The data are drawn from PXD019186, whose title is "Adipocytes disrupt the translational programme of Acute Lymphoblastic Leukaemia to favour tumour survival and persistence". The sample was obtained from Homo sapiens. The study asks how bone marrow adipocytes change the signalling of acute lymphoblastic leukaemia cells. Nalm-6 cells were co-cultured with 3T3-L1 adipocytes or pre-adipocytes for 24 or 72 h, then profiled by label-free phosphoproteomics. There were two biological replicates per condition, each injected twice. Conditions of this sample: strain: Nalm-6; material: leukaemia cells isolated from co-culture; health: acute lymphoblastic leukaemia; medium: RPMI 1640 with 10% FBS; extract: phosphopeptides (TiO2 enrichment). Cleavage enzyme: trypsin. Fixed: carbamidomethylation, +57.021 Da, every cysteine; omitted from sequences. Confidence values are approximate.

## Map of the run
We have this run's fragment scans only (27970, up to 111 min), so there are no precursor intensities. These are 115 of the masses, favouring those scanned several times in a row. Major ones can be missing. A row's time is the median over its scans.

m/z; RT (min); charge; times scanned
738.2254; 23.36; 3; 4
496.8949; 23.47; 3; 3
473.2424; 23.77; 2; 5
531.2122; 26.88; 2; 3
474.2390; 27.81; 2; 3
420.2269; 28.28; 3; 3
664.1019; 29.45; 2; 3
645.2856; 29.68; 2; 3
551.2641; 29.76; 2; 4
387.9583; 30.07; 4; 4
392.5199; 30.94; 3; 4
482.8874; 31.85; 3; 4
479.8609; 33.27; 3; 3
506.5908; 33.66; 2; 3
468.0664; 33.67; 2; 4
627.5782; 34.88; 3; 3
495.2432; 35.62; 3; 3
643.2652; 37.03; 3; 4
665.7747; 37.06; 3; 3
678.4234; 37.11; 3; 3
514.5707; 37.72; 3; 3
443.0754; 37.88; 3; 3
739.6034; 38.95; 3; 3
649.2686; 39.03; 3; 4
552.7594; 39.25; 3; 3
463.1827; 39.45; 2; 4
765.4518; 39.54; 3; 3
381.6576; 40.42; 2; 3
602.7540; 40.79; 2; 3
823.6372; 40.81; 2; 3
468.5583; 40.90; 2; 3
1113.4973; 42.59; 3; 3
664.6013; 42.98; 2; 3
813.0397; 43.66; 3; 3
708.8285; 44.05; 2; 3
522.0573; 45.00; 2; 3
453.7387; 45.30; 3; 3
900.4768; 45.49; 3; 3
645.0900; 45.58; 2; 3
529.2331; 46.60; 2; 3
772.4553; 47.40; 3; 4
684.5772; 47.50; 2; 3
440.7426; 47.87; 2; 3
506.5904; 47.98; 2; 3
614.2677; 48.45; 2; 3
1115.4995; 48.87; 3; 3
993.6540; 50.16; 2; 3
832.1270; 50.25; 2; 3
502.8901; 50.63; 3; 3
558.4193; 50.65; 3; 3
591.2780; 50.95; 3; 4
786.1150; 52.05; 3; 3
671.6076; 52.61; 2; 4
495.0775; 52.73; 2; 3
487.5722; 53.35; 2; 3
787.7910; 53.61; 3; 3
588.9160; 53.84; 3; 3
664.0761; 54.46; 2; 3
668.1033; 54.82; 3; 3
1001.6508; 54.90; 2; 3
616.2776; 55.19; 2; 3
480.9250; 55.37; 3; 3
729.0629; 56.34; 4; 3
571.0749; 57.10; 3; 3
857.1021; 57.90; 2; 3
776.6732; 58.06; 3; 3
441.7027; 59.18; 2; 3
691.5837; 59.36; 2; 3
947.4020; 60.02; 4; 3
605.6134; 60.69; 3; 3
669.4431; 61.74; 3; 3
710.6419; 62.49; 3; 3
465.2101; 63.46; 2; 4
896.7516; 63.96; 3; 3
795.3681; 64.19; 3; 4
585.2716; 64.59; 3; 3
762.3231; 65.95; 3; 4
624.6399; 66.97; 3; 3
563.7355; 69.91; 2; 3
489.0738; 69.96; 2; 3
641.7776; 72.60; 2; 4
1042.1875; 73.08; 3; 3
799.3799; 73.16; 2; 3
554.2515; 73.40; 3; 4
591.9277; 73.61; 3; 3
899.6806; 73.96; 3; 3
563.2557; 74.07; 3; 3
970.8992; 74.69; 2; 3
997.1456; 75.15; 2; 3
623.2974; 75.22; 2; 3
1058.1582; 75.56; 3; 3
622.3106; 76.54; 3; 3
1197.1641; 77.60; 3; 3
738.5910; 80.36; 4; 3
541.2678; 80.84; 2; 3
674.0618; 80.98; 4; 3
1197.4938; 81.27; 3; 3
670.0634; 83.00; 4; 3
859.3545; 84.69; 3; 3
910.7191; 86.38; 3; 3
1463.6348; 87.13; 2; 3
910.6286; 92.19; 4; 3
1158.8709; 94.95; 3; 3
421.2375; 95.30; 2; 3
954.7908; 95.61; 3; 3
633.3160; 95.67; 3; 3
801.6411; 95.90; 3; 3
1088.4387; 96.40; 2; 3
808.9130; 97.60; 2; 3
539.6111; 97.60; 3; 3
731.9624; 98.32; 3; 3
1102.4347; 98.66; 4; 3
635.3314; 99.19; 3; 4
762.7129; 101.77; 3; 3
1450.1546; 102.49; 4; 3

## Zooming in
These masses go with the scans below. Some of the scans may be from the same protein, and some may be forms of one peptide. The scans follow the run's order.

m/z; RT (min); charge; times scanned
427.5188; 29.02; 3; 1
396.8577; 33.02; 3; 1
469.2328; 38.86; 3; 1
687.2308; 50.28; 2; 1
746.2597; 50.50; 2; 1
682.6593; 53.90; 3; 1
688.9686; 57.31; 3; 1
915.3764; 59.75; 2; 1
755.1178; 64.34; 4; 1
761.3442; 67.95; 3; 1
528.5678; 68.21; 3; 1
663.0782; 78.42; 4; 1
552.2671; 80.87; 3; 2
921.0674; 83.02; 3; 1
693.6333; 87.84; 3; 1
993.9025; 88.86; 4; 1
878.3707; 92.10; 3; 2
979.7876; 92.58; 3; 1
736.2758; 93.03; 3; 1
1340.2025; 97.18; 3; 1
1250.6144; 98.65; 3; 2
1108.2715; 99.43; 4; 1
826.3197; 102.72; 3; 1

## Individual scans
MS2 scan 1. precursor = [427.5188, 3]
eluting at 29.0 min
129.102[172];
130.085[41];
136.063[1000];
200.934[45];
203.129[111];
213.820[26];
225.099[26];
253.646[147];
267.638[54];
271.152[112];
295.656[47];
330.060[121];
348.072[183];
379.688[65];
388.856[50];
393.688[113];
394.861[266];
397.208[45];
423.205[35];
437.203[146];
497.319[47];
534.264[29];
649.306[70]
Call: RNPS(ph)PDHSYK
Conf.: 99%
Ions assigned: 129.102: y1-18; 130.085: y1-17; 267.638: y4^2+; 271.152: b2; 393.688: b7-98^2+; 394.861: prec-98^3+; 397.208: y3; 437.203: b8-98^2+; 534.264: y4

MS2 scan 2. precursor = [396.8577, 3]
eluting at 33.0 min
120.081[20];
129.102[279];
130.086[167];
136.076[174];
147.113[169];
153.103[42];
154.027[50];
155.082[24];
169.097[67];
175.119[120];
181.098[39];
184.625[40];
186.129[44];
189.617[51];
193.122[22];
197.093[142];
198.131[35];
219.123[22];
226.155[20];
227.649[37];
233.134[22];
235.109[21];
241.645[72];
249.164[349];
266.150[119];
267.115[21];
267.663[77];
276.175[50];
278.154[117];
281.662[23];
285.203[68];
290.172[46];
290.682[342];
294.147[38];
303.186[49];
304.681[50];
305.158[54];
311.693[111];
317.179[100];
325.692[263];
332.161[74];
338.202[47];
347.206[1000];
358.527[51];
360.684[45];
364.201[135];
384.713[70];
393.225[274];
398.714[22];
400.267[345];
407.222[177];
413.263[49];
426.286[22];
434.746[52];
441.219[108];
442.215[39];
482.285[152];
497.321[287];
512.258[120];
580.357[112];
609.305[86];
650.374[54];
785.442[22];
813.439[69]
Call: RKQS(ph)PAYMK
Conf.: 99%
Ions assigned: 129.102: y1-18; 130.086: y1-17; 136.076: imm. Y; 147.113: y1; 198.131: b3-18^2+; 241.645: b4-98^2+; 278.154: y2; 285.203: b2; 290.172: b5-98^2+; 305.158: y5^2+; 325.692: b6-98^2+; 332.161: PAY internal; 364.201: prec-98^3+; 407.222: b7-98^2+; 413.263: b3; 441.219: y3; 482.285: b4-98; 512.258: y4; 609.305: y5; 650.374: b6-98; 813.439: b7-98

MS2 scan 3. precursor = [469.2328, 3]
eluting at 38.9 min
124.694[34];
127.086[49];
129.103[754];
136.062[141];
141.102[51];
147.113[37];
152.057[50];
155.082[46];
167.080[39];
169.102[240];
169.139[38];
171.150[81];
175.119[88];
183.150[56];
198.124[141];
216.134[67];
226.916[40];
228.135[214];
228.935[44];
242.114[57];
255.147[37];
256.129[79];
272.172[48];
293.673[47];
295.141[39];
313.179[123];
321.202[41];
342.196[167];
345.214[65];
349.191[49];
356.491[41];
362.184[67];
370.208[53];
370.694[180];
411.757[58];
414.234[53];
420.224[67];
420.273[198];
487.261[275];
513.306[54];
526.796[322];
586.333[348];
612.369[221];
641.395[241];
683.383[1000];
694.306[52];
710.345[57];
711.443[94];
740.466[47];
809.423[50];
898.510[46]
Call: S(ph)SVGPSKPVSQPR
Conf.: 50%
Other candidates: SS(ph)VGPSKPVSQPR (confidence 45%)
Ions assigned, taking the likeliest candidate: 175.119: y1; 242.114: GPS internal; 255.147: y2-17; 256.129: b3-98; 272.172: y2; 293.673: y5^2+; 342.196: y6^2+; 370.208: GPSK internal; 487.261: y4; 526.796: y10^2+; 586.333: y5; 683.383: y6; 898.510: y8

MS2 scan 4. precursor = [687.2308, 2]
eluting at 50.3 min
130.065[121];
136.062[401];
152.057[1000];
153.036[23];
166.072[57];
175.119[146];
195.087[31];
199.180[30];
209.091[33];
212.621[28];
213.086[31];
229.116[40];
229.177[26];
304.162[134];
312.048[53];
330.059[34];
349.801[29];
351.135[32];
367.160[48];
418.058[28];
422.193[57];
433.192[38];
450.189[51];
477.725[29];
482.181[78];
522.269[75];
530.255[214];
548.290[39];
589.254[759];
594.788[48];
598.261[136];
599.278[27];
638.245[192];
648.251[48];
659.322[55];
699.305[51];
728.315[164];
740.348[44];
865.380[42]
Call: S(ph)WGHES(ph)PEER
Conf.: 99%
Ions assigned: 175.119: y1; 304.162: y2; 433.192: y7-98^2+; 450.189: b4-98; 482.181: y7^2+; 530.255: y4; 599.278: y5-98; 638.245: prec-98^2+; 728.315: y6-98; 865.380: y7-98

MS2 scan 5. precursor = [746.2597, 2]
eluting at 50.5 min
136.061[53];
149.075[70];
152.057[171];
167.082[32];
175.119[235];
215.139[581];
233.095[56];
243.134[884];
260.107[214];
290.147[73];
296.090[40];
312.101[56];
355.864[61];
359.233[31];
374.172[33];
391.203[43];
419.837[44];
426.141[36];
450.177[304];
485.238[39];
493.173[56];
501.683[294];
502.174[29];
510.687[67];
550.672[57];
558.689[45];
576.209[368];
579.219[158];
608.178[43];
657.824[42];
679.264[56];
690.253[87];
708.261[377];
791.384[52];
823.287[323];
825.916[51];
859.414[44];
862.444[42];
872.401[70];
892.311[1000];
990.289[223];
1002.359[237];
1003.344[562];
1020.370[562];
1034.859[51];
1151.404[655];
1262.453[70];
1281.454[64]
Call: LEMQS(ph)DEECDR
Conf.: 99%
Ions assigned: 175.119: y1; 215.139: a2; 243.134: b2; 260.107: MQ internal; 290.147: y2; 374.172: b3; 450.177: y3; 510.687: y8-98^2+; 550.672: y8-18^2+; 576.209: y9-98^2+; 579.219: y4; 690.253: y5-18; 708.261: y5; 823.287: y6; 892.311: y7-98; 990.289: y7; 1020.370: y8-98; 1151.404: y9-98

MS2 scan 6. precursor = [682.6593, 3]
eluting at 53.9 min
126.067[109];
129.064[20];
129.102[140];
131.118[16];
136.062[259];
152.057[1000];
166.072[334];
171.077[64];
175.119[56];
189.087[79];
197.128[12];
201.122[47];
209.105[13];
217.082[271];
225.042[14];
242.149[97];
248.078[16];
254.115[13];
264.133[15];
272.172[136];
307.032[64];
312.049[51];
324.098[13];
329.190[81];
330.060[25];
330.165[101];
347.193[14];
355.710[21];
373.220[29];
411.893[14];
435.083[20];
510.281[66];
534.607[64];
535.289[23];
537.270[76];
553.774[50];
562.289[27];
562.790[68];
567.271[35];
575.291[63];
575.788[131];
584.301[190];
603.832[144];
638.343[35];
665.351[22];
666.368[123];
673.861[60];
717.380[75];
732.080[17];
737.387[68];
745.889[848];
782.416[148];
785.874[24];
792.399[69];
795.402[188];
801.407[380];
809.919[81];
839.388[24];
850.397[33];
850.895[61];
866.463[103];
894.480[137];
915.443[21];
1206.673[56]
Call: TDLQGSAS(ph)PSKVEGVHTPR
Conf.: 99%
Ions assigned: 175.119: y1; 189.087: a2; 217.082: b2; 242.149: LQ internal; 272.172: y2; 330.165: b3; 373.220: y3; 510.281: y4; 603.832: y11^2+; 638.343: y12-98^2+; 666.368: y6; 673.861: y13-98^2+; 717.380: y14-98^2+; 745.889: y15-98^2+; 785.874: y15-18^2+; 795.402: y7; 809.919: y16-98^2+; 839.388: b9-98; 850.397: y16-17^2+; 850.895: y16-17^2+ 13C; 866.463: y17-98^2+; 894.480: y8; 915.443: y17^2+; 1206.673: y11

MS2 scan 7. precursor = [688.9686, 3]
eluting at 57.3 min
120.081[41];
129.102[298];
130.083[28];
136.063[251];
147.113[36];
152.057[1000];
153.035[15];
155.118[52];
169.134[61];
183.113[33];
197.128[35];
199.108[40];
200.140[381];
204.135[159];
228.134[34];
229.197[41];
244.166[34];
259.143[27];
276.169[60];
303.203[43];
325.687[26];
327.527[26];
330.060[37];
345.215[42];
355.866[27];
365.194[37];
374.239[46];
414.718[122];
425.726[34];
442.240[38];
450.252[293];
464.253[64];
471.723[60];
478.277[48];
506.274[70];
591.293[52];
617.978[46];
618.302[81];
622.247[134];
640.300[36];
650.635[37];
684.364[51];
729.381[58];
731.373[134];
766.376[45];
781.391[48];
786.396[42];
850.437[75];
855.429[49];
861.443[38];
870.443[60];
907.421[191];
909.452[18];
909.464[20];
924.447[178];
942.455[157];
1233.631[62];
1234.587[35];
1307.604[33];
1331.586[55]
Call: KFS(ph)KEEPVSS(ph)GPEEAVGK
Conf.: 80%
Other candidates: KFS(ph)KEEPVS(ph)SGPEEAVGK (confidence 15%)
Ions assigned, taking the likeliest candidate: 120.081: imm. F; 129.102: y1-18; 147.113: y1; 204.135: y2; 228.134: AVG internal; 259.143: b2-17; 276.169: b2; 303.203: y3; 365.194: y7^2+; 374.239: y4; 414.718: b7-98^2+; 464.253: b8-98^2+; 471.723: y10-98^2+; 729.381: y7; 731.373: b6-98; 786.396: y8; 855.429: y9-98; 942.455: y10-98

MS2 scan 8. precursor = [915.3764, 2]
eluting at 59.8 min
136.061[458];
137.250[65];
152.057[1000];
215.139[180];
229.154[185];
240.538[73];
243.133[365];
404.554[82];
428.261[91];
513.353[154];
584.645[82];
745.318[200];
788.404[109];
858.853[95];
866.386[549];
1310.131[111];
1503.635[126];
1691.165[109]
Against scan 5, this peptide measures about 338.23 Da heavier. Recurring here: scan 5's b2. Moved by the same mass: that scan's y1 to 513.353 (y4 here), y3 to 788.404 (y6 here).
Call: LEMQS(ph)DEECDRKPL
Conf.: 90%
Ions assigned: 215.139: a2; 229.154: y2; 243.133: b2; 513.353: y4; 745.318: y12-98^2+; 788.404: y6; 866.386: prec-98^2+; 1503.635: b12-98

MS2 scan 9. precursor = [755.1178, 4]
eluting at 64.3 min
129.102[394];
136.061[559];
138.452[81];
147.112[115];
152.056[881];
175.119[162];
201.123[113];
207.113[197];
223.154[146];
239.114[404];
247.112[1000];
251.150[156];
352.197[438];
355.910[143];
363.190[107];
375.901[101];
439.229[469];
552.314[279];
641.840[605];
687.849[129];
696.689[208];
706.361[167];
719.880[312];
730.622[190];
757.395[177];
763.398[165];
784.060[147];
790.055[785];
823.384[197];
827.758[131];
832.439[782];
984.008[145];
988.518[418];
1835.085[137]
Call: VTTHIPQT(ph)PVRPETPNRT(ph)PSATLSEK
Conf.: 70%
Other candidates: VTTHIPQTPVRPET(ph)PNRT(ph)PSATLSEK (confidence 10%)
Ions assigned, taking the likeliest candidate: 129.102: y1-18; 147.112: y1; 201.123: b2; 352.197: THI internal; 363.190: y3; 439.229: b4; 552.314: b5; 641.840: y12-98^2+; 730.622: prec-98^4+; 832.439: y8

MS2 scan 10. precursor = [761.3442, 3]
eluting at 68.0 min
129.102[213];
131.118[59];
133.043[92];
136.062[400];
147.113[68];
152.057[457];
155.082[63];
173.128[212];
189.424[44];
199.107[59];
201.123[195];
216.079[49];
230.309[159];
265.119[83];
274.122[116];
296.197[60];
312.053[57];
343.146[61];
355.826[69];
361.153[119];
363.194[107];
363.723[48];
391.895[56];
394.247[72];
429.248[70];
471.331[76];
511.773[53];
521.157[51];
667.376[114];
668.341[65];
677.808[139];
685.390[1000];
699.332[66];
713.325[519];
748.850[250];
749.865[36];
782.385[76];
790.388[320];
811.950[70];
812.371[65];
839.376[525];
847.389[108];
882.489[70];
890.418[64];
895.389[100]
Call: ISLCMPESQQQNT(ph)PPKSEK
Conf.: 85%
Other candidates: ISLCMPES(ph)QQQNTPPKSEK (confidence 5%)
Ions assigned, taking the likeliest candidate: 129.102: y1-18; 133.043: imm. C(cam); 147.113: y1; 173.128: a2; 201.123: b2; 296.197: b3-18; 343.146: SLC-18 internal; 361.153: SLC internal; 363.194: y3; 667.376: y6-18; 685.390: y6; 790.388: y14-98^2+; 839.376: y14^2+

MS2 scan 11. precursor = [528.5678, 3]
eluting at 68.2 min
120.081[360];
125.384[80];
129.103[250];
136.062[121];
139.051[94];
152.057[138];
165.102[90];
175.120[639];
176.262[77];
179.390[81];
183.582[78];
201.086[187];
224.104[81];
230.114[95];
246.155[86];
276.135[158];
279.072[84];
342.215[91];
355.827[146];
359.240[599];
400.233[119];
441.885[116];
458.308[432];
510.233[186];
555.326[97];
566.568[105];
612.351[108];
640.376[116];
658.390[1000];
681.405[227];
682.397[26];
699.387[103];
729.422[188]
Call: TQS(ph)PGGCSAEAVLAR
Conf.: 95%
Ions assigned: 175.120: y1; 201.086: AE internal; 230.114: b2; 246.155: y2; 342.215: y3-17; 359.240: y3; 458.308: y4; 510.233: b6-98; 640.376: y6-18; 658.390: y6; 729.422: y7

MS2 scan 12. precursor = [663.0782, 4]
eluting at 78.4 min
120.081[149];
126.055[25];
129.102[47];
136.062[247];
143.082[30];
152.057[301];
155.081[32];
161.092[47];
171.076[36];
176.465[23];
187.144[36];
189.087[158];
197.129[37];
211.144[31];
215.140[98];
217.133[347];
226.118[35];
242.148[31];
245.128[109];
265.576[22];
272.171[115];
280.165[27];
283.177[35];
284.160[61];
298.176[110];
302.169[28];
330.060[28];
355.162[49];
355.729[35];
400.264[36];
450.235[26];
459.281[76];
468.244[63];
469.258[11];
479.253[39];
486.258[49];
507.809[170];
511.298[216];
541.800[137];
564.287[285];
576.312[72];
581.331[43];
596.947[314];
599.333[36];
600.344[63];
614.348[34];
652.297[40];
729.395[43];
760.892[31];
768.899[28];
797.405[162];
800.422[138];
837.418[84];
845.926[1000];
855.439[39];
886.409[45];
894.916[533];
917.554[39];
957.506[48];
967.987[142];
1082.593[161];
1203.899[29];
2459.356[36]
Call: STLTTLPFPGAEANS(ph)PGKAEAEKPR
Conf.: 99%
Ions assigned: 120.081: imm. F; 155.081: PG internal; 161.092: a2; 171.076: b2-18; 187.144: TL-28 internal; 189.087: b2; 197.129: TL-18 internal; 211.144: LP internal; 215.140: TL internal; 217.133: PF-28 internal; 226.118: PGA internal; 245.128: PF internal; 272.171: y2; 283.177: PGK internal; 284.160: b3-18; 302.169: b3; 355.162: PGAE internal; 400.264: y3; 486.258: b5-18; 511.298: y4-18; 541.800: y10^2+; 576.312: y11-98^2+; 596.947: y17^3+; 599.333: b6-18; 600.344: y5; 729.395: y6; 768.899: y15-98^2+; 797.405: y16-98^2+; 800.422: y7; 845.926: y17-98^2+; 886.409: y17-17^2+; 894.916: y17^2+; 967.987: y19-98^2+; 1082.593: y10

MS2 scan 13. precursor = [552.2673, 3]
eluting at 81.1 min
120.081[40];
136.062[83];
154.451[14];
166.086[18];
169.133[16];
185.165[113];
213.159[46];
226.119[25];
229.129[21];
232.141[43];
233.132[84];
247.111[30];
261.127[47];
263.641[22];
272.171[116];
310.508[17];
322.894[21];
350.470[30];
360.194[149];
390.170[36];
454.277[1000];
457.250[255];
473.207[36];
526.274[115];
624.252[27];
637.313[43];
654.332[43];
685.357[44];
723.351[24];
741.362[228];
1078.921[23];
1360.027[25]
Call: no reliable match

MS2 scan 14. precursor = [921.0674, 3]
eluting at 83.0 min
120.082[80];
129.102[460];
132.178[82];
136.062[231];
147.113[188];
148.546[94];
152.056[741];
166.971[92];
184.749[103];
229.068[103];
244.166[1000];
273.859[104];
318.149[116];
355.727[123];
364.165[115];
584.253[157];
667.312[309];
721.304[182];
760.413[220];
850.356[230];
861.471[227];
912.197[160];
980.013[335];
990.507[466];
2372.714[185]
Call: KSFSKEELMS(ph)S(ph)DLEETAGSTSIPK
Conf.: 15%
Other candidates: KSFS(ph)KEELMSS(ph)DLEETAGSTSIPK (confidence 10%); KSFS(ph)KEELMS(ph)SDLEETAGSTSIPK (confidence 10%); KS(ph)FSKEELMSS(ph)DLEETAGSTSIPK (confidence 10%)
Ions assigned, taking the likeliest candidate: 120.082: imm. F; 129.102: y1-18; 147.113: y1; 244.166: y2; 760.413: y8; 861.471: y9; 990.507: y10

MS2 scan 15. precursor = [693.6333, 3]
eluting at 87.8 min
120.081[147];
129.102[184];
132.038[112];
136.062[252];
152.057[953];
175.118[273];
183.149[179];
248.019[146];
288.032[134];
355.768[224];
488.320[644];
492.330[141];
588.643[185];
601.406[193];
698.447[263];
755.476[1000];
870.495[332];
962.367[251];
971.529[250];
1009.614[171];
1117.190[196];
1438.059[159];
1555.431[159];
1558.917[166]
Call: ETADS(ph)HENNMDGPISLIR
Conf.: 55%
Other candidates: ET(ph)ADSHENNMDGPISLIR (confidence 35%)
Ions assigned, taking the likeliest candidate: 175.118: y1; 488.320: y4; 601.406: y5; 698.447: y6; 755.476: y7; 870.495: y8

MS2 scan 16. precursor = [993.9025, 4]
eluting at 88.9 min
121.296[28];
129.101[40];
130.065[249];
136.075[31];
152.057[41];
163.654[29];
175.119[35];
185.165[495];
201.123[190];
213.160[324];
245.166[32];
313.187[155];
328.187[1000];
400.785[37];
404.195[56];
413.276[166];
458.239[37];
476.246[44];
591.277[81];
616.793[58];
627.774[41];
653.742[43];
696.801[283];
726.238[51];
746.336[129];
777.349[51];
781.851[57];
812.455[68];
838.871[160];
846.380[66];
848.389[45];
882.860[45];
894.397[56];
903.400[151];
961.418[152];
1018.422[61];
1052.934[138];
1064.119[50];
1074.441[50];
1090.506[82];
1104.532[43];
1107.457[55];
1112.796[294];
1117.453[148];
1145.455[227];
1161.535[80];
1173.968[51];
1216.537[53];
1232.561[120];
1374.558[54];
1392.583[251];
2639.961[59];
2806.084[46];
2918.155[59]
Call: VLDIPS(ph)KYDWSGAEES(ph)DDENAVCAAQNCQRPCK
Conf.: 35%
Other candidates: VLDIPSKY(ph)DWSGAEES(ph)DDENAVCAAQNCQRPCK (confidence 25%); VLDIPSKYDWS(ph)GAEES(ph)DDENAVCAAQNCQRPCK (confidence 25%)
Ions assigned, taking the likeliest candidate: 129.101: y1-18; 136.075: imm. Y; 185.165: a2; 213.160: b2; 328.187: b3; 404.195: y3; 616.793: y10^2+; 696.801: y11^2+; 746.336: y12^2+; 781.851: y13^2+; 838.871: y14^2+; 848.389: y6; 894.397: y15-18^2+; 903.400: y15^2+; 1018.422: y17^2+; 1052.934: y18-98^2+; 1090.506: y8; 1117.453: y19-98^2+; 1161.535: y9; 1232.561: y10; 1392.583: y11

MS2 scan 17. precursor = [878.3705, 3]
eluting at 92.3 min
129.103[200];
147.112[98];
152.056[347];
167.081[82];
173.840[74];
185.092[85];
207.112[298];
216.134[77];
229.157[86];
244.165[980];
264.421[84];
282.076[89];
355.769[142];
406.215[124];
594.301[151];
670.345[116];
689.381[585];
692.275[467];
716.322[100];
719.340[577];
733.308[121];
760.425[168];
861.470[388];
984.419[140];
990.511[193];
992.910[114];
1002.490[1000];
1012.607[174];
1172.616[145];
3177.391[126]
Call: S(ph)FSKEELMS(ph)SDLEETAGSTSIPK
Conf.: 20%
Other candidates: S(ph)FS(ph)KEELMSSDLEETAGSTSIPK (confidence 20%); S(ph)FSKEELMSS(ph)DLEETAGSTSIPK (confidence 20%); SFS(ph)KEELMS(ph)SDLEETAGSTSIPK (confidence 15%)
Ions assigned, taking the likeliest candidate: 129.103: y1-18; 147.112: y1; 244.165: y2; 689.381: y7; 760.425: y8; 861.470: y9; 990.511: y10

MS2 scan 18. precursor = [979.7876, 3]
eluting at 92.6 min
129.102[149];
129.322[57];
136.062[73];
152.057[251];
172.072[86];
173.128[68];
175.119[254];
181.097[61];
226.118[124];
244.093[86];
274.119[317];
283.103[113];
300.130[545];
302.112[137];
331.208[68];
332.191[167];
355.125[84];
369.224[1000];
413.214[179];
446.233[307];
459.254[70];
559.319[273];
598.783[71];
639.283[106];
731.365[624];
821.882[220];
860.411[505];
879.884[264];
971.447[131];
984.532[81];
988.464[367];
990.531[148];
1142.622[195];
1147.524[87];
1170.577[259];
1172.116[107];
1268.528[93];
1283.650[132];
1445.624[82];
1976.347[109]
Call: NGQLSTINGVAEQDELS(ph)LQEGDLNGQK
Conf.: 90%
Ions assigned: 129.102: y1-18; 172.072: b2; 244.093: QD internal; 283.103: b3-17; 300.130: b3; 332.191: y3; 413.214: b4; 446.233: y4; 559.319: y5; 731.365: y7; 860.411: y8; 971.447: y9-17; 988.464: y9; 1170.577: y11-98; 1268.528: y11; 1283.650: y12-98

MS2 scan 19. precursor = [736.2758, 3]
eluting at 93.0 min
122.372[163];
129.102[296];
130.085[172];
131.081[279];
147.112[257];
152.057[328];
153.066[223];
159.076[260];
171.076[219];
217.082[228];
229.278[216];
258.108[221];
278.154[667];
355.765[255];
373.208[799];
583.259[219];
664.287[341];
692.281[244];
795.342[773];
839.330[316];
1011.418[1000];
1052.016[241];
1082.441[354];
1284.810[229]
Call: SATLS(ph)S(ph)TESTASEMQEEMK
Conf.: 20%
Other candidates: SATLSS(ph)T(ph)ESTASEMQEEMK (confidence 15%); SATLS(ph)ST(ph)ESTASEMQEEMK (confidence 15%); SAT(ph)LS(ph)STESTASEMQEEMK (confidence 10%)
Ions assigned, taking the likeliest candidate: 129.102: y1-18; 130.085: y1-17; 131.081: a2; 147.112: y1; 159.076: b2; 217.082: ES internal; 258.108: QE internal; 278.154: y2; 373.208: b4; 664.287: y5; 795.342: y6; 839.330: b8-98; 1011.418: y8; 1082.441: y9

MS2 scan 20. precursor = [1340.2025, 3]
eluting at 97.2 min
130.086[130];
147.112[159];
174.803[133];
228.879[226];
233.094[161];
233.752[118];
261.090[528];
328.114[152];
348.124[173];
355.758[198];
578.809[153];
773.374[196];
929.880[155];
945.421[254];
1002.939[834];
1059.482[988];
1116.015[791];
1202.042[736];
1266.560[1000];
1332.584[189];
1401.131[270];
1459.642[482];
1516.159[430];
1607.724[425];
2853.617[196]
Call: unassigned

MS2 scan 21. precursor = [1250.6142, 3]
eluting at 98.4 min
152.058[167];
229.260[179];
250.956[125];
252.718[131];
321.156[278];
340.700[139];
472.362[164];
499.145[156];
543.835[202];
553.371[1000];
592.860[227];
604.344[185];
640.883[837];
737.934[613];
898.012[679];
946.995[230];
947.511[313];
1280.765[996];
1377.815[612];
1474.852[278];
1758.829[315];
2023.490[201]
Call: KPSKYPLCSADAAVS(ph)TTPPGS(ph)PPPPPPLPEPPVLK
Conf.: 20%
Other candidates: KPSKYPLCSADAAVSTT(ph)PPGS(ph)PPPPPPLPEPPVLK (confidence 15%); KPSKYPLCS(ph)ADAAVSTTPPGS(ph)PPPPPPLPEPPVLK (confidence 15%); KPSKYPLCSADAAVST(ph)TPPGS(ph)PPPPPPLPEPPVLK (confidence 5%)
Ions assigned, taking the likeliest candidate: 543.835: y10^2+; 553.371: y5; 604.344: b5; 640.883: y12^2+; 737.934: y14^2+; 898.012: y18-98^2+; 946.995: y18^2+; 1280.765: y12; 1377.815: y13; 1474.852: y14

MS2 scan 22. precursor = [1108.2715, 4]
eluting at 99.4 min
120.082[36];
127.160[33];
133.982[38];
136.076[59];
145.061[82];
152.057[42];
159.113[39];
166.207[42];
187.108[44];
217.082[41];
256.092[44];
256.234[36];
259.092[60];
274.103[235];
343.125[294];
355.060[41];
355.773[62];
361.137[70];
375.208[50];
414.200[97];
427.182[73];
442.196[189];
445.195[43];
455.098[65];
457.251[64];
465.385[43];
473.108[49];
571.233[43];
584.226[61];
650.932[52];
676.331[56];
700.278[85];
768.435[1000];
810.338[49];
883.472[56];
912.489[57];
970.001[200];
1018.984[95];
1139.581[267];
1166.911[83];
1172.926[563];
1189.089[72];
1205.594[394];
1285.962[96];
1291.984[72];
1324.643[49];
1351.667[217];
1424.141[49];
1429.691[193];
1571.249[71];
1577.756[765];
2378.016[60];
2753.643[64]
Call: SGESVEEVPLYGNLHYLQTGRLS(ph)QDPEPDQQDPTLGGPAR
Conf.: 30%
Other candidates: SGESVEEVPLY(ph)GNLHYLQTGRLSQDPEPDQQDPTLGGPAR (confidence 20%); SGESVEEVPLYGNLHY(ph)LQTGRLSQDPEPDQQDPTLGGPAR (confidence 20%); SGESVEEVPLYGNLHYLQT(ph)GRLSQDPEPDQQDPTLGGPAR (confidence 15%)
Ions assigned, taking the likeliest candidate: 136.076: imm. Y; 145.061: b2; 159.113: SV-28 internal; 187.108: SV internal; 217.082: ES internal; 256.092: b3-18; 259.092: EE internal; 274.103: b3; 343.125: b4-18; 361.137: b4; 442.196: b5-18; 445.195: ESVE internal; 457.251: y5; 571.233: b6-18; 676.331: y13^2+; 700.278: b7-18; 768.435: y8; 883.472: y9; 1139.581: y11; 1351.667: y13; 1429.691: y26-98^2+; 1577.756: y15

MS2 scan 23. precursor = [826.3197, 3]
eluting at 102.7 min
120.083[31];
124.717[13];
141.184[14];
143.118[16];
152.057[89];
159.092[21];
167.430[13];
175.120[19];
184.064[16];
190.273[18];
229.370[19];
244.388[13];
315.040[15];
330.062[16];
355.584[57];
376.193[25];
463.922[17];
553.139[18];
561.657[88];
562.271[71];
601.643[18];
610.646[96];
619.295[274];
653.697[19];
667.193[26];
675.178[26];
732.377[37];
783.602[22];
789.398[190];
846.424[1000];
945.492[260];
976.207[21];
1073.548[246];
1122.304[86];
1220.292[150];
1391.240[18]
Call: MES(ph)HS(ph)EDEDLAGAVGGLGWNSR
Conf.: 99%
Ions assigned: 159.092: imm. W; 175.120: y1; 376.193: y3; 553.139: b8^2+; 561.657: b9-98^2+; 562.271: y4; 601.643: b9-18^2+; 610.646: b9^2+; 619.295: y5; 667.193: b10^2+; 732.377: y6; 789.398: y7; 846.424: y8; 945.492: y9; 976.207: b7; 1073.548: y11; 1122.304: b9-98; 1220.292: b9

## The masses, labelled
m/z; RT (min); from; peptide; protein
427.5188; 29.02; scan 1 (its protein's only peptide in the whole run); RNPS(ph)PDHSYK; ZRSR2 (rests on one peptide)
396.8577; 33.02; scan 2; RKQS(ph)PAYMK; IKZF2
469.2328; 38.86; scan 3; S(ph)SVGPSKPVSQPR (site uncertain); SPIN1
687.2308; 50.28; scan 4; S(ph)WGHES(ph)PEER; GPATCH8
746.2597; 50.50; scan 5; LEMQS(ph)DEECDR; IKZF2
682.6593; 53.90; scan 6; TDLQGSAS(ph)PSKVEGVHTPR; PACS1
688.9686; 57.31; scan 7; KFS(ph)KEEPVSS(ph)GPEEAVGK (site uncertain); NOP56
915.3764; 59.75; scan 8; LEMQS(ph)DEECDRKPL; IKZF2
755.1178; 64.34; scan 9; VTTHIPQT(ph)PVRPETPNRT(ph)PSATLSEK (uncertain); TAF3, if the peptide is right
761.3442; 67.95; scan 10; ISLCMPESQQQNT(ph)PPKSEK (site uncertain); JMJD1C
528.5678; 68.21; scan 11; TQS(ph)PGGCSAEAVLAR; HEXIM2
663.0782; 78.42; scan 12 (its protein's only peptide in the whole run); STLTTLPFPGAEANS(ph)PGKAEAEKPR; MACIR (rests on one peptide)
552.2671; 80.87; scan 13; no label; -
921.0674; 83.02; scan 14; KSFSKEELMS(ph)S(ph)DLEETAGSTSIPK (only a guess); NOP56, if the peptide is right
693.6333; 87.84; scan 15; ETADS(ph)HENNMDGPISLIR (site uncertain); IKZF2
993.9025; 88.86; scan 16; VLDIPS(ph)KYDWSGAEES(ph)DDENAVCAAQNCQRPCK (site uncertain); KDM5A
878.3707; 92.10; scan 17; S(ph)FSKEELMS(ph)SDLEETAGSTSIPK (only a guess); NOP56, if the peptide is right
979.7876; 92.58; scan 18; NGQLSTINGVAEQDELS(ph)LQEGDLNGQK; AKAP12
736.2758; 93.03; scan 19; SATLS(ph)S(ph)TESTASEMQEEMK (only a guess); AKAP12, if the peptide is right
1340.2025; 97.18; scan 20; no label; -
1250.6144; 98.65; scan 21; KPSKYPLCSADAAVS(ph)TTPPGS(ph)PPPPPPLPEPPVLK (only a guess); DIDO1, if the peptide is right
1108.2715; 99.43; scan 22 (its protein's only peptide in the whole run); SGESVEEVPLYGNLHYLQTGRLS(ph)QDPEPDQQDPTLGGPAR (site uncertain); SIT1 (rests on one peptide)
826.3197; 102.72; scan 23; MES(ph)HS(ph)EDEDLAGAVGGLGWNSR; HEXIM2

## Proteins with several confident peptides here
- Scans 2, 5, 8 and 15: 4 peptides of Zinc finger protein Helios (IKZF2, Q9UKS7). These scans cover residues 52-65, 371-388 and 430-438 of its 526 residues.
- Scans 11 and 23: 2 peptides of Protein HEXIM2 (HEXIM2, Q96MH2). These scans cover residues 49-70 and 74-88 of its 286 residues.